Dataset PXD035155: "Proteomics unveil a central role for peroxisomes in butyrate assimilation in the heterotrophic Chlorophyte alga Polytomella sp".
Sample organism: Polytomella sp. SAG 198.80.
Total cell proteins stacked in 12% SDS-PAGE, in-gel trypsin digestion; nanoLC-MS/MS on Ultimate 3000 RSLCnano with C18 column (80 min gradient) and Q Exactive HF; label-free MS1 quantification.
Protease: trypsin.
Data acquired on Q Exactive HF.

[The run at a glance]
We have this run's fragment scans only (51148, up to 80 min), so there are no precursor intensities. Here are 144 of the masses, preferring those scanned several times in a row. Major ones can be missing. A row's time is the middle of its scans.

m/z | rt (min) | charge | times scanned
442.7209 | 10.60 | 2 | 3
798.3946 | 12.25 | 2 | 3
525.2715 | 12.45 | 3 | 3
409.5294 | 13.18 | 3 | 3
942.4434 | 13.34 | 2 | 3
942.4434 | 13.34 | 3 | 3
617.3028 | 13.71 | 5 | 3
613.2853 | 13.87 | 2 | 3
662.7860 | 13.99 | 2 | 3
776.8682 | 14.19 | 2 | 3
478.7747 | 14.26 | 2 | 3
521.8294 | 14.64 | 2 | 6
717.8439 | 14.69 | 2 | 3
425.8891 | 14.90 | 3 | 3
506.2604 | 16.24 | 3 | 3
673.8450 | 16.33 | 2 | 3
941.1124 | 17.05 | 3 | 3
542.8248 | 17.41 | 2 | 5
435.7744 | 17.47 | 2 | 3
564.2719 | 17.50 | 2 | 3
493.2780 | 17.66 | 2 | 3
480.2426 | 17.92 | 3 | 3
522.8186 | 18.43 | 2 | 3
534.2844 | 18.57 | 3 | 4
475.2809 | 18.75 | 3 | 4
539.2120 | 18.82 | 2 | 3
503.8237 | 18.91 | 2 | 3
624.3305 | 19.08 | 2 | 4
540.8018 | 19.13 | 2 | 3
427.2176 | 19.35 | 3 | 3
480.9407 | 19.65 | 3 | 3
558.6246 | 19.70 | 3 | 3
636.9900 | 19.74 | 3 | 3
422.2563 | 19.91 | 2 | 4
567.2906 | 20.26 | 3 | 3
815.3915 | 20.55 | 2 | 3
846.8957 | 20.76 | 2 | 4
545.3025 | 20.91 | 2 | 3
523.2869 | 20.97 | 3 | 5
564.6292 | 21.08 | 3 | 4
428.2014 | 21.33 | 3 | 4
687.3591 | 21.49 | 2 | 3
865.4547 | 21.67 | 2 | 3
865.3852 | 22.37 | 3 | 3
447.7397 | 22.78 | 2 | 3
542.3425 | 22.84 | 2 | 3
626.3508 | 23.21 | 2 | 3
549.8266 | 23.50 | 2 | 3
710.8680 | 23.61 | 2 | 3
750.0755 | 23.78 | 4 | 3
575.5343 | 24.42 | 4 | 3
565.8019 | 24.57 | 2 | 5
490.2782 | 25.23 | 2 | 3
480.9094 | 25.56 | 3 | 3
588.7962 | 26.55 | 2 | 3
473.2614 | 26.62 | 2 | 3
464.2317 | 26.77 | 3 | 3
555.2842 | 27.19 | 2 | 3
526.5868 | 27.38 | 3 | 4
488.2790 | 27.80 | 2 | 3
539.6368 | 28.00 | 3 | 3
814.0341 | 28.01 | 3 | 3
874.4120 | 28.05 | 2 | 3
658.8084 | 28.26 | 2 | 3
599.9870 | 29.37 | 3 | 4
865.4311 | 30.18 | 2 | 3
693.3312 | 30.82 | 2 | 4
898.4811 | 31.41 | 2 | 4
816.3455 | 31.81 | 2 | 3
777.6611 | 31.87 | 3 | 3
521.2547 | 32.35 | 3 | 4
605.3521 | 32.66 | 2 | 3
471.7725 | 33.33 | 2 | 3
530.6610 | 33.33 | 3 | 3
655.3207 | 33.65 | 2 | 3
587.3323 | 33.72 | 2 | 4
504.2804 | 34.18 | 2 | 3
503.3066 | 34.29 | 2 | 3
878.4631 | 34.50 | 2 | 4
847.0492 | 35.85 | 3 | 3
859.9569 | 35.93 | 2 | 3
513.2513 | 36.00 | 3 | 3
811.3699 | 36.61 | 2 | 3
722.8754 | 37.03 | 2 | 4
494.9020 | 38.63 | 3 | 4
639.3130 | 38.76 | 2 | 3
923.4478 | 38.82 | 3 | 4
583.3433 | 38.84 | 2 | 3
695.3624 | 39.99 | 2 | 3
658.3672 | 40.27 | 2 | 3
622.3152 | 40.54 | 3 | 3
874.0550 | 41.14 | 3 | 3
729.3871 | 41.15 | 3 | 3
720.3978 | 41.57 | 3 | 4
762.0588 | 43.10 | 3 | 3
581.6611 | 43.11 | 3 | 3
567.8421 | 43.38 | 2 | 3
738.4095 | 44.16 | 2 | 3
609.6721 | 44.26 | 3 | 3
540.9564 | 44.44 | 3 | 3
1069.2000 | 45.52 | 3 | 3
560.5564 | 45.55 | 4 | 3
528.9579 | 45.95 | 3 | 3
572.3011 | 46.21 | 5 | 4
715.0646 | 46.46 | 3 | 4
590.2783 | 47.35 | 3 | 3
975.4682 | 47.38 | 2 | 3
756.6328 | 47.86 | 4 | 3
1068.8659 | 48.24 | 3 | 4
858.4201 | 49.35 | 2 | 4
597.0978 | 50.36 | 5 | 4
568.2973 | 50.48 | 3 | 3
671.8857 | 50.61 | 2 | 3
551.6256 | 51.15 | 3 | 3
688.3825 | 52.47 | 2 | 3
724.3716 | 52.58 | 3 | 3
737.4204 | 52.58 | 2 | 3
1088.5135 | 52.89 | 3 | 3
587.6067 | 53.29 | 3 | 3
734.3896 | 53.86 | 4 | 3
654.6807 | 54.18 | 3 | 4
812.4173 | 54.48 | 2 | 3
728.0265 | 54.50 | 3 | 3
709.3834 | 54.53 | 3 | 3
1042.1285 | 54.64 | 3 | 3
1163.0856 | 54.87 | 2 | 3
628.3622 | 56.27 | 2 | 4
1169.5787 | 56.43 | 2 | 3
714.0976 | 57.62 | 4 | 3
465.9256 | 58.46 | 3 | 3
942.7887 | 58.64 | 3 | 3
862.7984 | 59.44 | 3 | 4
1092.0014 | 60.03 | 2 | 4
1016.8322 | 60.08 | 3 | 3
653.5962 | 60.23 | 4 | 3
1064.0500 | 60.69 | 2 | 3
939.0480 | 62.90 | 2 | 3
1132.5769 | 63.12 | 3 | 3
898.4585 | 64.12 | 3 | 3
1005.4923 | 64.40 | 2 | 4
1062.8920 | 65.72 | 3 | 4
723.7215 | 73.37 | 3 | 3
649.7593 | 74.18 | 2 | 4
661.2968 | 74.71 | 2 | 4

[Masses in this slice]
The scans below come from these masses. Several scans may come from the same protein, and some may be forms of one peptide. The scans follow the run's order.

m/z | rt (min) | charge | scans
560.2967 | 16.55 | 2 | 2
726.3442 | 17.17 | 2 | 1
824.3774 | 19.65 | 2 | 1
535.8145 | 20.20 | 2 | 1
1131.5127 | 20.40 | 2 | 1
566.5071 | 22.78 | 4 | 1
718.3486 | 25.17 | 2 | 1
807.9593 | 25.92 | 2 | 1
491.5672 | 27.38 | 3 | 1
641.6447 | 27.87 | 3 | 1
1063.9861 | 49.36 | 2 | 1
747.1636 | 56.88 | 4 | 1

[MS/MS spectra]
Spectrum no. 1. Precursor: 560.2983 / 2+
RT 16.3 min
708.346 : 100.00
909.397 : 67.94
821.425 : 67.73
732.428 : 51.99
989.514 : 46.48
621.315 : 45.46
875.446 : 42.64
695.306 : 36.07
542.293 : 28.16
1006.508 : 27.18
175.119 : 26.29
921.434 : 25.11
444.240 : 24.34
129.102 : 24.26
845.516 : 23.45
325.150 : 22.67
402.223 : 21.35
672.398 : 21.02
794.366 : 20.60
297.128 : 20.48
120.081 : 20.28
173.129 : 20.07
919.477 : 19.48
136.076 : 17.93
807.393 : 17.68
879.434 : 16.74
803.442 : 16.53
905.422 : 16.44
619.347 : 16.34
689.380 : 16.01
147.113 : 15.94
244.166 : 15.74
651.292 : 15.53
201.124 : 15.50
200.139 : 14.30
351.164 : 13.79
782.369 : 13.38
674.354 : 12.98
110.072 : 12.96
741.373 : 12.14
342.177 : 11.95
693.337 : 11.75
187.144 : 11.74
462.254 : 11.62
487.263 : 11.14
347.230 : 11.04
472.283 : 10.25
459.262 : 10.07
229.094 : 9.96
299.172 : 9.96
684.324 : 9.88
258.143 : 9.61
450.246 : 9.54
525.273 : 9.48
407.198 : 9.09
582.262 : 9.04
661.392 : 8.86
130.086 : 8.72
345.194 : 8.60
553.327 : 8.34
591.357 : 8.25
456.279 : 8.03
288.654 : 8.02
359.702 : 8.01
Peak annotations: 175.119 -> y1 +R | 450.246 -> y3 +QF | 621.315 -> y5 +GN | 708.346 -> y6 +S | 821.425 -> y7 +L | 1006.508 -> y9 +GQ | 299.172 -> b3 +LGQ | 258.143 -> LSG internal | 120.081 -> immonium F
Rank 1: LGQLSGNQFR - 99%
Protein: TRUD domain-containing protein (PPAR00522_LOCUS14943, A0A7S0V542, Polytomella parva)

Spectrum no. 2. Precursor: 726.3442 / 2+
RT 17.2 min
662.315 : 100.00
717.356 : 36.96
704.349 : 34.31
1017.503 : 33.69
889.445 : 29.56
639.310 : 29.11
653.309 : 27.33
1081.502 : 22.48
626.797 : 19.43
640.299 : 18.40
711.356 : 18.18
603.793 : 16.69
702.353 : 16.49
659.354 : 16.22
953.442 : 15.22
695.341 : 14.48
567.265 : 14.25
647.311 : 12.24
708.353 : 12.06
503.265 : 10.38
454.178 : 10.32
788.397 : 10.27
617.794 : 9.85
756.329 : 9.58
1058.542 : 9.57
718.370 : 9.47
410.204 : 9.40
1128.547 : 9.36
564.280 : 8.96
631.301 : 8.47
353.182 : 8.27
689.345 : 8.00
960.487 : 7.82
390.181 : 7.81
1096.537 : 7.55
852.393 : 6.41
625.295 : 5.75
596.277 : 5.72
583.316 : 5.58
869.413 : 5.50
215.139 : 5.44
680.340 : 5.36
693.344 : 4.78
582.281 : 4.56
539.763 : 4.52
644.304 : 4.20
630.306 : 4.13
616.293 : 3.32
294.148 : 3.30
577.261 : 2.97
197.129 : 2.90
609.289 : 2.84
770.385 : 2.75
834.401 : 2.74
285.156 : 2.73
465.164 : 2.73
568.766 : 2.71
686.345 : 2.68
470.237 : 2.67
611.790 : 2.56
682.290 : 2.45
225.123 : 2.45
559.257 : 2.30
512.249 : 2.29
Peak annotations: 294.148 -> y2 +M(ox)K | 454.178 -> y3 +C(cam) | 567.265 -> y4 +L | 852.393 -> y7 +EGV | 953.442 -> y8 +T | 1081.502 -> y10 +GA | 390.181 -> y3-64 | 503.265 -> y4-64 | 659.354 -> y6-64 | 788.397 -> y7-64 | 889.445 -> y8-64 | 960.487 -> y9-64 | 1017.503 -> y10-64 | 596.277 -> y11-18(2+) | 653.309 -> y12-17(2+) | 225.123 -> b2-18 | 353.182 -> b3-18 | 410.204 -> b4-18 | 582.281 -> b6-18 | 215.139 -> a2
Rank 1: ELQGATEGVLC(cam)M(ox)K - 99%
Protein: acetate--CoA ligase (A6XGS5, Polytomella parva)

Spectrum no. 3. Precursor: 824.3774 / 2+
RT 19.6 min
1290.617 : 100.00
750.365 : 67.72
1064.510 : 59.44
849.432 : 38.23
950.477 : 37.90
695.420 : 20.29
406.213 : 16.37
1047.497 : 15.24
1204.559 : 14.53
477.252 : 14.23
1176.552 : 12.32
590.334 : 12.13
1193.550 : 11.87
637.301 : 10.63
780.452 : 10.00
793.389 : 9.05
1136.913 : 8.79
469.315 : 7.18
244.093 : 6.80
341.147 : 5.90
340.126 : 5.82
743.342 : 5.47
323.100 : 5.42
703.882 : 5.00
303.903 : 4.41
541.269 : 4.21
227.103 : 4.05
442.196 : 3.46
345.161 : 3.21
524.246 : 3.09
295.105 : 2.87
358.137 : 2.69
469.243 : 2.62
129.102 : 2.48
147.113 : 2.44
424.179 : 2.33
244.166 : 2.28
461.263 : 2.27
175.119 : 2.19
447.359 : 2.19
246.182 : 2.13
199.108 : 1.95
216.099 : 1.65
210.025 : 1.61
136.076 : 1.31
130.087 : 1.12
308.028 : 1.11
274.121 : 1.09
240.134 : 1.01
Peak annotations: 147.113 -> y1 +K | 246.182 -> y2 +V | 406.213 -> y3 +C(cam) | 477.252 -> y4 +A | 590.334 -> y5 +L | 750.365 -> y6 +C(cam) | 849.432 -> y7 +V | 950.477 -> y8 +T | 1064.510 -> y9 +N | 1193.550 -> y10 +E | 1290.617 -> y11 +P | 244.093 -> b2 +EN | 358.137 -> b3 +N | 129.102 -> y1-18 | 130.087 -> y1-17 | 1047.497 -> y9-17 | 524.246 -> y9-17(2+) | 1176.552 -> y10-17 | 637.301 -> y11-17(2+) | 340.126 -> b3-18 | 216.099 -> a2 | 199.108 -> PE-28 internal | 227.103 -> PE internal | 274.121 -> C(cam)L internal | 341.147 -> NPE internal | 345.161 -> C(cam)LA internal | 442.196 -> PENT internal
Rank 1: ENNPENTVC(cam)LAC(cam)VK - 99%
Protein: CRAL-TRIO domain-containing protein (PPAR00522_LOCUS8850, A0A7S0UYL0, Polytomella parva)

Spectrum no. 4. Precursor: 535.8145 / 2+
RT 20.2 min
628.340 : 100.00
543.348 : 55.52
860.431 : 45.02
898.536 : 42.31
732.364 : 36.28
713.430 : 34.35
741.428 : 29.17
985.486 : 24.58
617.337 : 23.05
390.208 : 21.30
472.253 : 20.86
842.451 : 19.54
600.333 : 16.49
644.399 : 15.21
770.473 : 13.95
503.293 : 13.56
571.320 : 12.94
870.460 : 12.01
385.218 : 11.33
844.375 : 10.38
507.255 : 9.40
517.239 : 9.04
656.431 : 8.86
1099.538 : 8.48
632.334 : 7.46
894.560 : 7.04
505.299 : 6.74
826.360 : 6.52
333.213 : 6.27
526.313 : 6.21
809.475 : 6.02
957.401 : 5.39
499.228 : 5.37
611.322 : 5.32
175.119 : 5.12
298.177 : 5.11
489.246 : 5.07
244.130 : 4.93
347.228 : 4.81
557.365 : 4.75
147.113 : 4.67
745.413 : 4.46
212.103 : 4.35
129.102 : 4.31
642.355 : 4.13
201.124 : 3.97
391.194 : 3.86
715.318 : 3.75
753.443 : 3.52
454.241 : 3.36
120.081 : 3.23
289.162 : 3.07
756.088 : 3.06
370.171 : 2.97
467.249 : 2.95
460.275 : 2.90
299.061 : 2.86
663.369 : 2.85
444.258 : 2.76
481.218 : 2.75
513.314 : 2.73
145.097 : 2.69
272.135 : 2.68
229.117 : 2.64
Peak annotations: 147.113 -> y1 +K | 333.213 -> y3 +SV | 543.348 -> y5 +PL | 656.431 -> y6 +L | 770.473 -> y7 +N | 898.536 -> y9 +GA | 129.102 -> y1-18 | 526.313 -> y5-17 | 753.443 -> y7-17 | 212.103 -> b3-18 | 145.097 -> a2
Rank 1: ATGANLPLSVK - 99%
Protein: CRAL-TRIO domain-containing protein (PPAR00522_LOCUS8850, A0A7S0UYL0, Polytomella parva)

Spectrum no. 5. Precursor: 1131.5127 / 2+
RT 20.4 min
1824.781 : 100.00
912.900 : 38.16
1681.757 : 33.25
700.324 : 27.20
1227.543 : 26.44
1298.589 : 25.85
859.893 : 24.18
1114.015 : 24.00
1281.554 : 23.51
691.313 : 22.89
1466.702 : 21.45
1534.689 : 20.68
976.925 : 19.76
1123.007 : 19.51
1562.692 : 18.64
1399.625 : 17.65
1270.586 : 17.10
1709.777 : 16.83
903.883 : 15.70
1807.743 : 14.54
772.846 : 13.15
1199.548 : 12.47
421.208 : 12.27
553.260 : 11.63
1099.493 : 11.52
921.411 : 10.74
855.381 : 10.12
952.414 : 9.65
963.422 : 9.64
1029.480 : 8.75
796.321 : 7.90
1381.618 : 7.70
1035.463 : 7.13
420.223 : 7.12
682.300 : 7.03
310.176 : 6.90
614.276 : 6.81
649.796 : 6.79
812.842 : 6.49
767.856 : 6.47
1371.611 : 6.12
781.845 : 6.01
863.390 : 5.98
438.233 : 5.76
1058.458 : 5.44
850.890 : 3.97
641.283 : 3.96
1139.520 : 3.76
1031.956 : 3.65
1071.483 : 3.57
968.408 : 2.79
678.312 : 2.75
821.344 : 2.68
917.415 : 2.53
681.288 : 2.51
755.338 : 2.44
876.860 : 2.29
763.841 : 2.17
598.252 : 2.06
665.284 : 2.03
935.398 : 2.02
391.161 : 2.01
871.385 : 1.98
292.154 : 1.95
Peak annotations: 310.176 -> y2 +YK | 438.233 -> y3 +Q | 553.260 -> y4 +D | 700.324 -> y5 +F | 863.390 -> y6 +Y | 1035.463 -> y8 +AT | 1466.702 -> y11 +RFQ | 859.893 -> y13(2+) +HD | 917.415 -> y14(2+) +D | 681.288 -> b6 | 796.321 -> b7 +D | 952.414 -> b8 +R | 1099.493 -> b9 +F | 1227.543 -> b10 +Q | 614.276 -> b10(2+) | 1298.589 -> b11 +A | 649.796 -> b11(2+) | 1399.625 -> b12 +T | 1562.692 -> b13 +Y | 781.845 -> b13(2+) | 1709.777 -> b14 +F | 855.381 -> b14(2+) | 1824.781 -> b15 +D | 912.900 -> b15(2+) | 976.925 -> b16(2+) +Q | 1058.458 -> b17(2+) +Y | 420.223 -> y3-18 | 421.208 -> y3-17 | 850.890 -> y13-18(2+) | 935.398 -> b8-17 | 1281.554 -> b11-17 | 641.283 -> b11-17(2+) | 1381.618 -> b12-18 | 691.313 -> b12-18(2+) | 772.846 -> b13-18(2+) | 1807.743 -> b15-17 | 903.883 -> b15-18(2+) | 968.408 -> b16-17(2+) | 1199.548 -> a10 | 1270.586 -> a11 | 1534.689 -> a13 | 1681.757 -> a14 | 1123.007 -> parent-17(2+) | 391.161 -> FDQ internal
Rank 1: TVNNDHDRFQATYFDQYK - 99%
Protein: acetate--CoA ligase (A6XGS5, Polytomella parva)

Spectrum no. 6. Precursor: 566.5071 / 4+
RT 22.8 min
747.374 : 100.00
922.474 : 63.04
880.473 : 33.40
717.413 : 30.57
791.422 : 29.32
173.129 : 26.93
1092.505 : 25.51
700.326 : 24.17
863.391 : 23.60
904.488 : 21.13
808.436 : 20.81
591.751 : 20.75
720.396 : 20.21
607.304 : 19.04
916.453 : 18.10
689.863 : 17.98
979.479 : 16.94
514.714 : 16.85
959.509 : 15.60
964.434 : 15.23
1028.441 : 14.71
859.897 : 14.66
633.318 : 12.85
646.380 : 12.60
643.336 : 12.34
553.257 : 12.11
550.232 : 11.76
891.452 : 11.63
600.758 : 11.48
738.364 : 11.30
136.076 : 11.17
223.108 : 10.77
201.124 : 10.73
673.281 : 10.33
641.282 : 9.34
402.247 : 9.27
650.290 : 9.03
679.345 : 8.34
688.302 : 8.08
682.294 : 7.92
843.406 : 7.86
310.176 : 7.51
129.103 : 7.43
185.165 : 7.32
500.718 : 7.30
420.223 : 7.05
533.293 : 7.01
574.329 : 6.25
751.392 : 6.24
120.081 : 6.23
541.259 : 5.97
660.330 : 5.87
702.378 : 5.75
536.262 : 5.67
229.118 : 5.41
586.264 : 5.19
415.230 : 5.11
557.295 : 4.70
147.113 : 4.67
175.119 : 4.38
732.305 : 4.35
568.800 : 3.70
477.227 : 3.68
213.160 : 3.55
Peak annotations: 147.113 -> y1 +K | 310.176 -> y2 +Y | 553.257 -> y4 +DQ | 700.326 -> y5 +F | 863.391 -> y6 +Y | 964.434 -> y7 +T | 859.897 -> y13(2+) | 688.302 -> y16(3+) +N(deam)ND | 201.124 -> b2 +TV | 650.290 -> b11(2+) | 129.103 -> y1-18 | 420.223 -> y3-18 | 641.282 -> b11-18(2+) | 173.129 -> a2 | 120.081 -> immonium F | 136.076 -> immonium Y
Rank 1: TVN(deam)NDHDRFQATYFDQYK - 50%; alternatively TVNN(deam)DHDRFQATYFDQYK - 40%
Protein: acetate--CoA ligase (A6XGS5, Polytomella parva)

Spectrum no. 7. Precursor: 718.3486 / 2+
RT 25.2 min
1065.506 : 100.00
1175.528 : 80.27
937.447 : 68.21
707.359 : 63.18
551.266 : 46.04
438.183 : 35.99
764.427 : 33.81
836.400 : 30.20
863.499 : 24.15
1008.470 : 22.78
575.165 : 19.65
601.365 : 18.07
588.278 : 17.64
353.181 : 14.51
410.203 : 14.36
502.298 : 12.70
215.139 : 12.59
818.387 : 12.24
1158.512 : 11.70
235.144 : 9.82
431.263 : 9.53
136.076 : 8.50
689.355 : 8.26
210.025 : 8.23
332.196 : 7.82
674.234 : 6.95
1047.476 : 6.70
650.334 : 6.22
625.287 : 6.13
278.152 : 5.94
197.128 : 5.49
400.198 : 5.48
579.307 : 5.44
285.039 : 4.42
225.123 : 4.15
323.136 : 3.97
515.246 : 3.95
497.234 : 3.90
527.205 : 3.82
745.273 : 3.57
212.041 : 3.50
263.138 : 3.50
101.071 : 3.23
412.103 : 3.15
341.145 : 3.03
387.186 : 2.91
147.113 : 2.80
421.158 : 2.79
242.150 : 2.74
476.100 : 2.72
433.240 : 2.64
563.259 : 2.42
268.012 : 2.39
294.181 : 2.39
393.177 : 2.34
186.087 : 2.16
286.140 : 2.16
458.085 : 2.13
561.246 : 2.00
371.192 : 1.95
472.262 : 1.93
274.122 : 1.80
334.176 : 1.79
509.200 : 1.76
Against scan 2, this peptide measures about 15.99 Da lighter. Shifted by that mass: scan 2's y2 to 278.152, y3 to 438.183, y4 to 551.266, y7 to 836.400, y8 to 937.447.
Peak annotations: 147.113 -> y1 +K | 278.152 -> y2 +M | 438.183 -> y3 +C(cam) | 551.266 -> y4 +L | 650.334 -> y5 +V | 707.359 -> y6 +G | 836.400 -> y7 +E | 937.447 -> y8 +T | 1065.506 -> y10 +GA | 371.192 -> b3 +ELQ | 421.158 -> y3-17 | 818.387 -> y7-18 | 588.278 -> y11-18(2+) | 225.123 -> b2-18 | 353.181 -> b3-18 | 410.203 -> b4-18 | 215.139 -> a2 | 186.087 -> QG internal | 242.150 -> LQ internal | 274.122 -> LC(cam) internal | 286.140 -> EGV internal | 387.186 -> TEGV internal | 101.071 -> immonium Q
Rank 1: ELQGATEGVLC(cam)MK - 99%
Protein: acetate--CoA ligase (A6XGS5, Polytomella parva)

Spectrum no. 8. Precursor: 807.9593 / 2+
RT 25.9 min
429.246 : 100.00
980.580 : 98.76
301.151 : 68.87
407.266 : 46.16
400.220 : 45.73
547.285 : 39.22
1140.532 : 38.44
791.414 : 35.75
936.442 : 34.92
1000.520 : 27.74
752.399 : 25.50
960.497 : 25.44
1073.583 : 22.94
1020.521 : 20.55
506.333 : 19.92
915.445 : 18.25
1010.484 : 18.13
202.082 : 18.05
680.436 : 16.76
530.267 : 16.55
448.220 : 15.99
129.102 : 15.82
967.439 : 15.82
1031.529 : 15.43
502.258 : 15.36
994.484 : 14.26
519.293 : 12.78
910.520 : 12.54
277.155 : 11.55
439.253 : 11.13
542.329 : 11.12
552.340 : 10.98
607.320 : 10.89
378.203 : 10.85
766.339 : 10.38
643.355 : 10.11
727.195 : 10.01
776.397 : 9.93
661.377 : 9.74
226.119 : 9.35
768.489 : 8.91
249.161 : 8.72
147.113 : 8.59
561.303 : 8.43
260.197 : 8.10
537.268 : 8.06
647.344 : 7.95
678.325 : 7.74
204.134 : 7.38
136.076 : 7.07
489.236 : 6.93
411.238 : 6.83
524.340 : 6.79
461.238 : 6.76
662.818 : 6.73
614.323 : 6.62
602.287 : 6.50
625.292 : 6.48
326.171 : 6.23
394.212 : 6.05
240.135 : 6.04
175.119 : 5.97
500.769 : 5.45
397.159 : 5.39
Peak annotations: 147.113 -> y1 +K | 204.134 -> y2 +G | 429.246 -> y4 +PQ | 542.329 -> y5 +L | 768.489 -> y7 +LL | 980.580 -> y9 +PD | 277.155 -> b2 +LY | 378.203 -> b3 +T | 960.497 -> b8 | 1073.583 -> b9 +L | 129.102 -> y1-18 | 411.238 -> y4-18 | 661.377 -> y12-17(2+) | 489.236 -> b4-18 | 249.161 -> a2 | 326.171 -> PDL internal | 439.253 -> PDLL internal | 552.340 -> PDLLL internal | 136.076 -> immonium Y
Rank 1: LYTEKPDLLLPQGK - 99%
Protein: CRAL-TRIO domain-containing protein (PPAR00522_LOCUS8850, A0A7S0UYL0, Polytomella parva)

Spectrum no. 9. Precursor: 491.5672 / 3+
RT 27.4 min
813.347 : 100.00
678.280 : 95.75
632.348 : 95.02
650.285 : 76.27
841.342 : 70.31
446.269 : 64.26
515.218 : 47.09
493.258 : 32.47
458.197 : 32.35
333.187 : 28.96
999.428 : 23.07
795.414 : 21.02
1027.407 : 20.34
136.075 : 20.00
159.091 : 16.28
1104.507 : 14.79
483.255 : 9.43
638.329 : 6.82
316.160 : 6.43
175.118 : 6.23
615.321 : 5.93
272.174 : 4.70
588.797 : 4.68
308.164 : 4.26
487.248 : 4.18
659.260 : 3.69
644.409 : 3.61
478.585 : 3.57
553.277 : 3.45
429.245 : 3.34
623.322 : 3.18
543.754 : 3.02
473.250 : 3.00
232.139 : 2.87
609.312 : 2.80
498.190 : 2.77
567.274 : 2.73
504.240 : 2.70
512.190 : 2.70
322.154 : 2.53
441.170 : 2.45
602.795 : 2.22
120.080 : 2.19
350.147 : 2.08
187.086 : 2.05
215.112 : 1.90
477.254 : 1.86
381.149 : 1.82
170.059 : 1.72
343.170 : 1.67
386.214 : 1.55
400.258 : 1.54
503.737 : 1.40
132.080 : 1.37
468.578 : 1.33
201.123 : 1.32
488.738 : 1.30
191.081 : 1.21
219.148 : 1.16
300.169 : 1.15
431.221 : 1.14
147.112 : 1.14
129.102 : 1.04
Peak annotations: 175.118 -> y1 +R | 232.139 -> y2 +G | 333.187 -> y3 +T | 446.269 -> y4 +I | 632.348 -> y5 +W | 795.414 -> y6 +Y | 343.170 -> b3 +RDA | 458.197 -> b4 +D | 515.218 -> b5 +G | 678.280 -> b6 +Y | 841.342 -> b7 +Y | 215.112 -> y2-17 | 316.160 -> y3-17 | 429.245 -> y4-17 | 615.321 -> y5-17 | 308.164 -> y5-17(2+) | 650.285 -> y11-17(2+) | 441.170 -> b4-17 | 498.190 -> b5-17 | 813.347 -> a7 | 272.174 -> WI-28 internal | 300.169 -> WI internal | 322.154 -> YW-28 internal | 350.147 -> YW internal | 136.075 -> immonium Y | 159.091 -> immonium W
Rank 1: RDADGYYWITGR - 99%
Protein: acetate--CoA ligase (A6XGS5, Polytomella parva)

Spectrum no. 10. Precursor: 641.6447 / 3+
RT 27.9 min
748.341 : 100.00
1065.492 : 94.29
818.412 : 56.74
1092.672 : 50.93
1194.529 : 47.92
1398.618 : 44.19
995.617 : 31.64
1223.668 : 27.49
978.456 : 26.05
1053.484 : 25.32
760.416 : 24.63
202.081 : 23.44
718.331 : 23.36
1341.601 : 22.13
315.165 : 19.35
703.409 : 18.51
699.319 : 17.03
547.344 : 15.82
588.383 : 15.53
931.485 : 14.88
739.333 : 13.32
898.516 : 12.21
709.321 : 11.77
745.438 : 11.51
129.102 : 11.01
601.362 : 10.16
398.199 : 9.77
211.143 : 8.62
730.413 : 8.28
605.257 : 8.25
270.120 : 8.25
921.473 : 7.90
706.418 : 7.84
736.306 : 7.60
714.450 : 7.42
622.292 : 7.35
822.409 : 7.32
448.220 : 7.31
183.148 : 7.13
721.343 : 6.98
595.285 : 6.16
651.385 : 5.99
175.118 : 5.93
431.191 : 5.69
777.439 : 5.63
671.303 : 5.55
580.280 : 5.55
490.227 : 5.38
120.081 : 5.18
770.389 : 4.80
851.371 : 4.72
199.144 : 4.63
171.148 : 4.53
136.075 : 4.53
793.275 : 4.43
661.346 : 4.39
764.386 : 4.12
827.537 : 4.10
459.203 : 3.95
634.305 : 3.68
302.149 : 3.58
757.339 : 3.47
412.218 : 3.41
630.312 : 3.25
Peak annotations: 175.118 -> y1 +R | 588.383 -> y5 | 703.409 -> y6 +D | 978.456 -> y8 +C(cam)D | 1065.492 -> y9 +S | 1194.529 -> y10 +E | 1341.601 -> y11 +F | 671.303 -> y11(2+) | 1398.618 -> y12 +G | 748.341 -> y13(2+) +P | 202.081 -> b2 +SN | 315.165 -> b3 +L | 739.333 -> y13-18(2+) | 183.148 -> LP-28 internal | 211.143 -> LP internal | 302.149 -> PGF internal | 431.191 -> PGFE internal | 120.081 -> immonium F
Rank 1: SNLLPGFESC(cam)DDATIKR - 99%
Protein: CRAL-TRIO domain-containing protein (PPAR00522_LOCUS8850, A0A7S0UYL0, Polytomella parva)

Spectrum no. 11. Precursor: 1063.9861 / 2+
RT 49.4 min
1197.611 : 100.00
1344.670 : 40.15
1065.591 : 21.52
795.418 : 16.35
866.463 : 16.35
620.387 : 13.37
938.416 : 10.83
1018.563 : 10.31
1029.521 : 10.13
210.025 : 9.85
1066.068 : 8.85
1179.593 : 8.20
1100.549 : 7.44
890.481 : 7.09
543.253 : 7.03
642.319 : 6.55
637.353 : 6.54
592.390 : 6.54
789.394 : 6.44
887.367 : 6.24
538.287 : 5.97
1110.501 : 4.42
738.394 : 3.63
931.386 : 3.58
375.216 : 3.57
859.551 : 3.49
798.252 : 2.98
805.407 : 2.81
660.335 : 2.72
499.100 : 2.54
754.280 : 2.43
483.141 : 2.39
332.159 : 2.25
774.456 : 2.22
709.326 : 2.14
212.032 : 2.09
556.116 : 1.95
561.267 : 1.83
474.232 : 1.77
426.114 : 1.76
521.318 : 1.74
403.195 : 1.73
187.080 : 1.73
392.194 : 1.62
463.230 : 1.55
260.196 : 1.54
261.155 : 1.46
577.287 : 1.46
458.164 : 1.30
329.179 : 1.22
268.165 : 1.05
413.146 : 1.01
Peak annotations: nothing assigned
Rank 1: unidentified

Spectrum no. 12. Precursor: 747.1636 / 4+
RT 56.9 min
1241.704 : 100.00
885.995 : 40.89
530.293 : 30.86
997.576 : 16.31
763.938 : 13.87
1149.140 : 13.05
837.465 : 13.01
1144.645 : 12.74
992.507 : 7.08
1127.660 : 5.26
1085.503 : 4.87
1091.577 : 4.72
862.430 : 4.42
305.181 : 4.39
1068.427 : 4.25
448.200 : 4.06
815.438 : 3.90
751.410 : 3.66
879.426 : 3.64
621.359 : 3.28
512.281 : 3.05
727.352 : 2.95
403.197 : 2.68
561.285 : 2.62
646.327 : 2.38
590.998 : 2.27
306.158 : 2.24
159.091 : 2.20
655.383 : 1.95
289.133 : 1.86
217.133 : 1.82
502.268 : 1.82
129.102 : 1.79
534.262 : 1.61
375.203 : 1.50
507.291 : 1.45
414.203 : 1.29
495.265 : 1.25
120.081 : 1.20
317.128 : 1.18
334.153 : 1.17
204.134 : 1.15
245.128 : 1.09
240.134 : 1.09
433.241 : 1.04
Peak annotations: 204.134 -> y2 +GK | 305.181 -> y3 +T | 433.241 -> y4 +Q | 530.293 -> y5 +P | 763.938 -> y14(2+) | 837.465 -> y15(2+) +F | 885.995 -> y16(2+) +P | 590.998 -> y16(3+) | 1149.140 -> y22(2+) | 334.153 -> b2 +WF | 448.200 -> b3 +N | 561.285 -> b4 +L | 129.102 -> y1-18 | 512.281 -> y5-18 | 306.158 -> a2 | 217.133 -> PF-28 internal | 245.128 -> PF internal | 375.203 -> FNL internal | 120.081 -> immonium F | 159.091 -> immonium W
Rank 1: WFNLKPGSATLPFFGVRPVILDPQTGK - 90%
Protein: acetate--CoA ligase (A6XGS5, Polytomella parva)

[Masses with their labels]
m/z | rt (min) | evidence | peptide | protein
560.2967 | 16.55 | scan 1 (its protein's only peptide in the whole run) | LGQLSGNQFR | TRUD domain-containing protein (A0A7S0V542) (rests on one peptide)
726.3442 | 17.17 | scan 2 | ELQGATEGVLC(cam)M(ox)K | acetate--CoA ligase (A6XGS5)
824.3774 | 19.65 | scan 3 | ENNPENTVC(cam)LAC(cam)VK | CRAL-TRIO domain-containing protein (A0A7S0UYL0)
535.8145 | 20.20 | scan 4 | ATGANLPLSVK | CRAL-TRIO domain-containing protein (A0A7S0UYL0)
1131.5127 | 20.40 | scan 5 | TVNNDHDRFQATYFDQYK | acetate--CoA ligase (A6XGS5)
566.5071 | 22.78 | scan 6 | TVN(deam)NDHDRFQATYFDQYK (uncertain) | acetate--CoA ligase (A6XGS5)
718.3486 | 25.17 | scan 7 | ELQGATEGVLC(cam)MK | acetate--CoA ligase (A6XGS5)
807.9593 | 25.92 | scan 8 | LYTEKPDLLLPQGK | CRAL-TRIO domain-containing protein (A0A7S0UYL0)
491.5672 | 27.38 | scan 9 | RDADGYYWITGR | acetate--CoA ligase (A6XGS5)
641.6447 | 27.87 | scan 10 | SNLLPGFESC(cam)DDATIKR | CRAL-TRIO domain-containing protein (A0A7S0UYL0)
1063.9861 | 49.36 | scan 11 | unlabelled | -
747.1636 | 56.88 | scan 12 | WFNLKPGSATLPFFGVRPVILDPQTGK | acetate--CoA ligase (A6XGS5)

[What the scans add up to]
- Scans 2, 5, 6, 7, 9 and 12: 4 peptides of acetate--CoA ligase (A6XGS5, Polytomella parva). These scans cover residues 20-59, 68-85 and 96-107 of its 239 residues.
- Scans 3, 4, 8 and 10: 4 peptides of CRAL-TRIO domain-containing protein (PPAR00522_LOCUS8850, A0A7S0UYL0, Polytomella parva). These scans cover residues 33-49, 53-63, 74-87 and 311-324 of its 325 residues.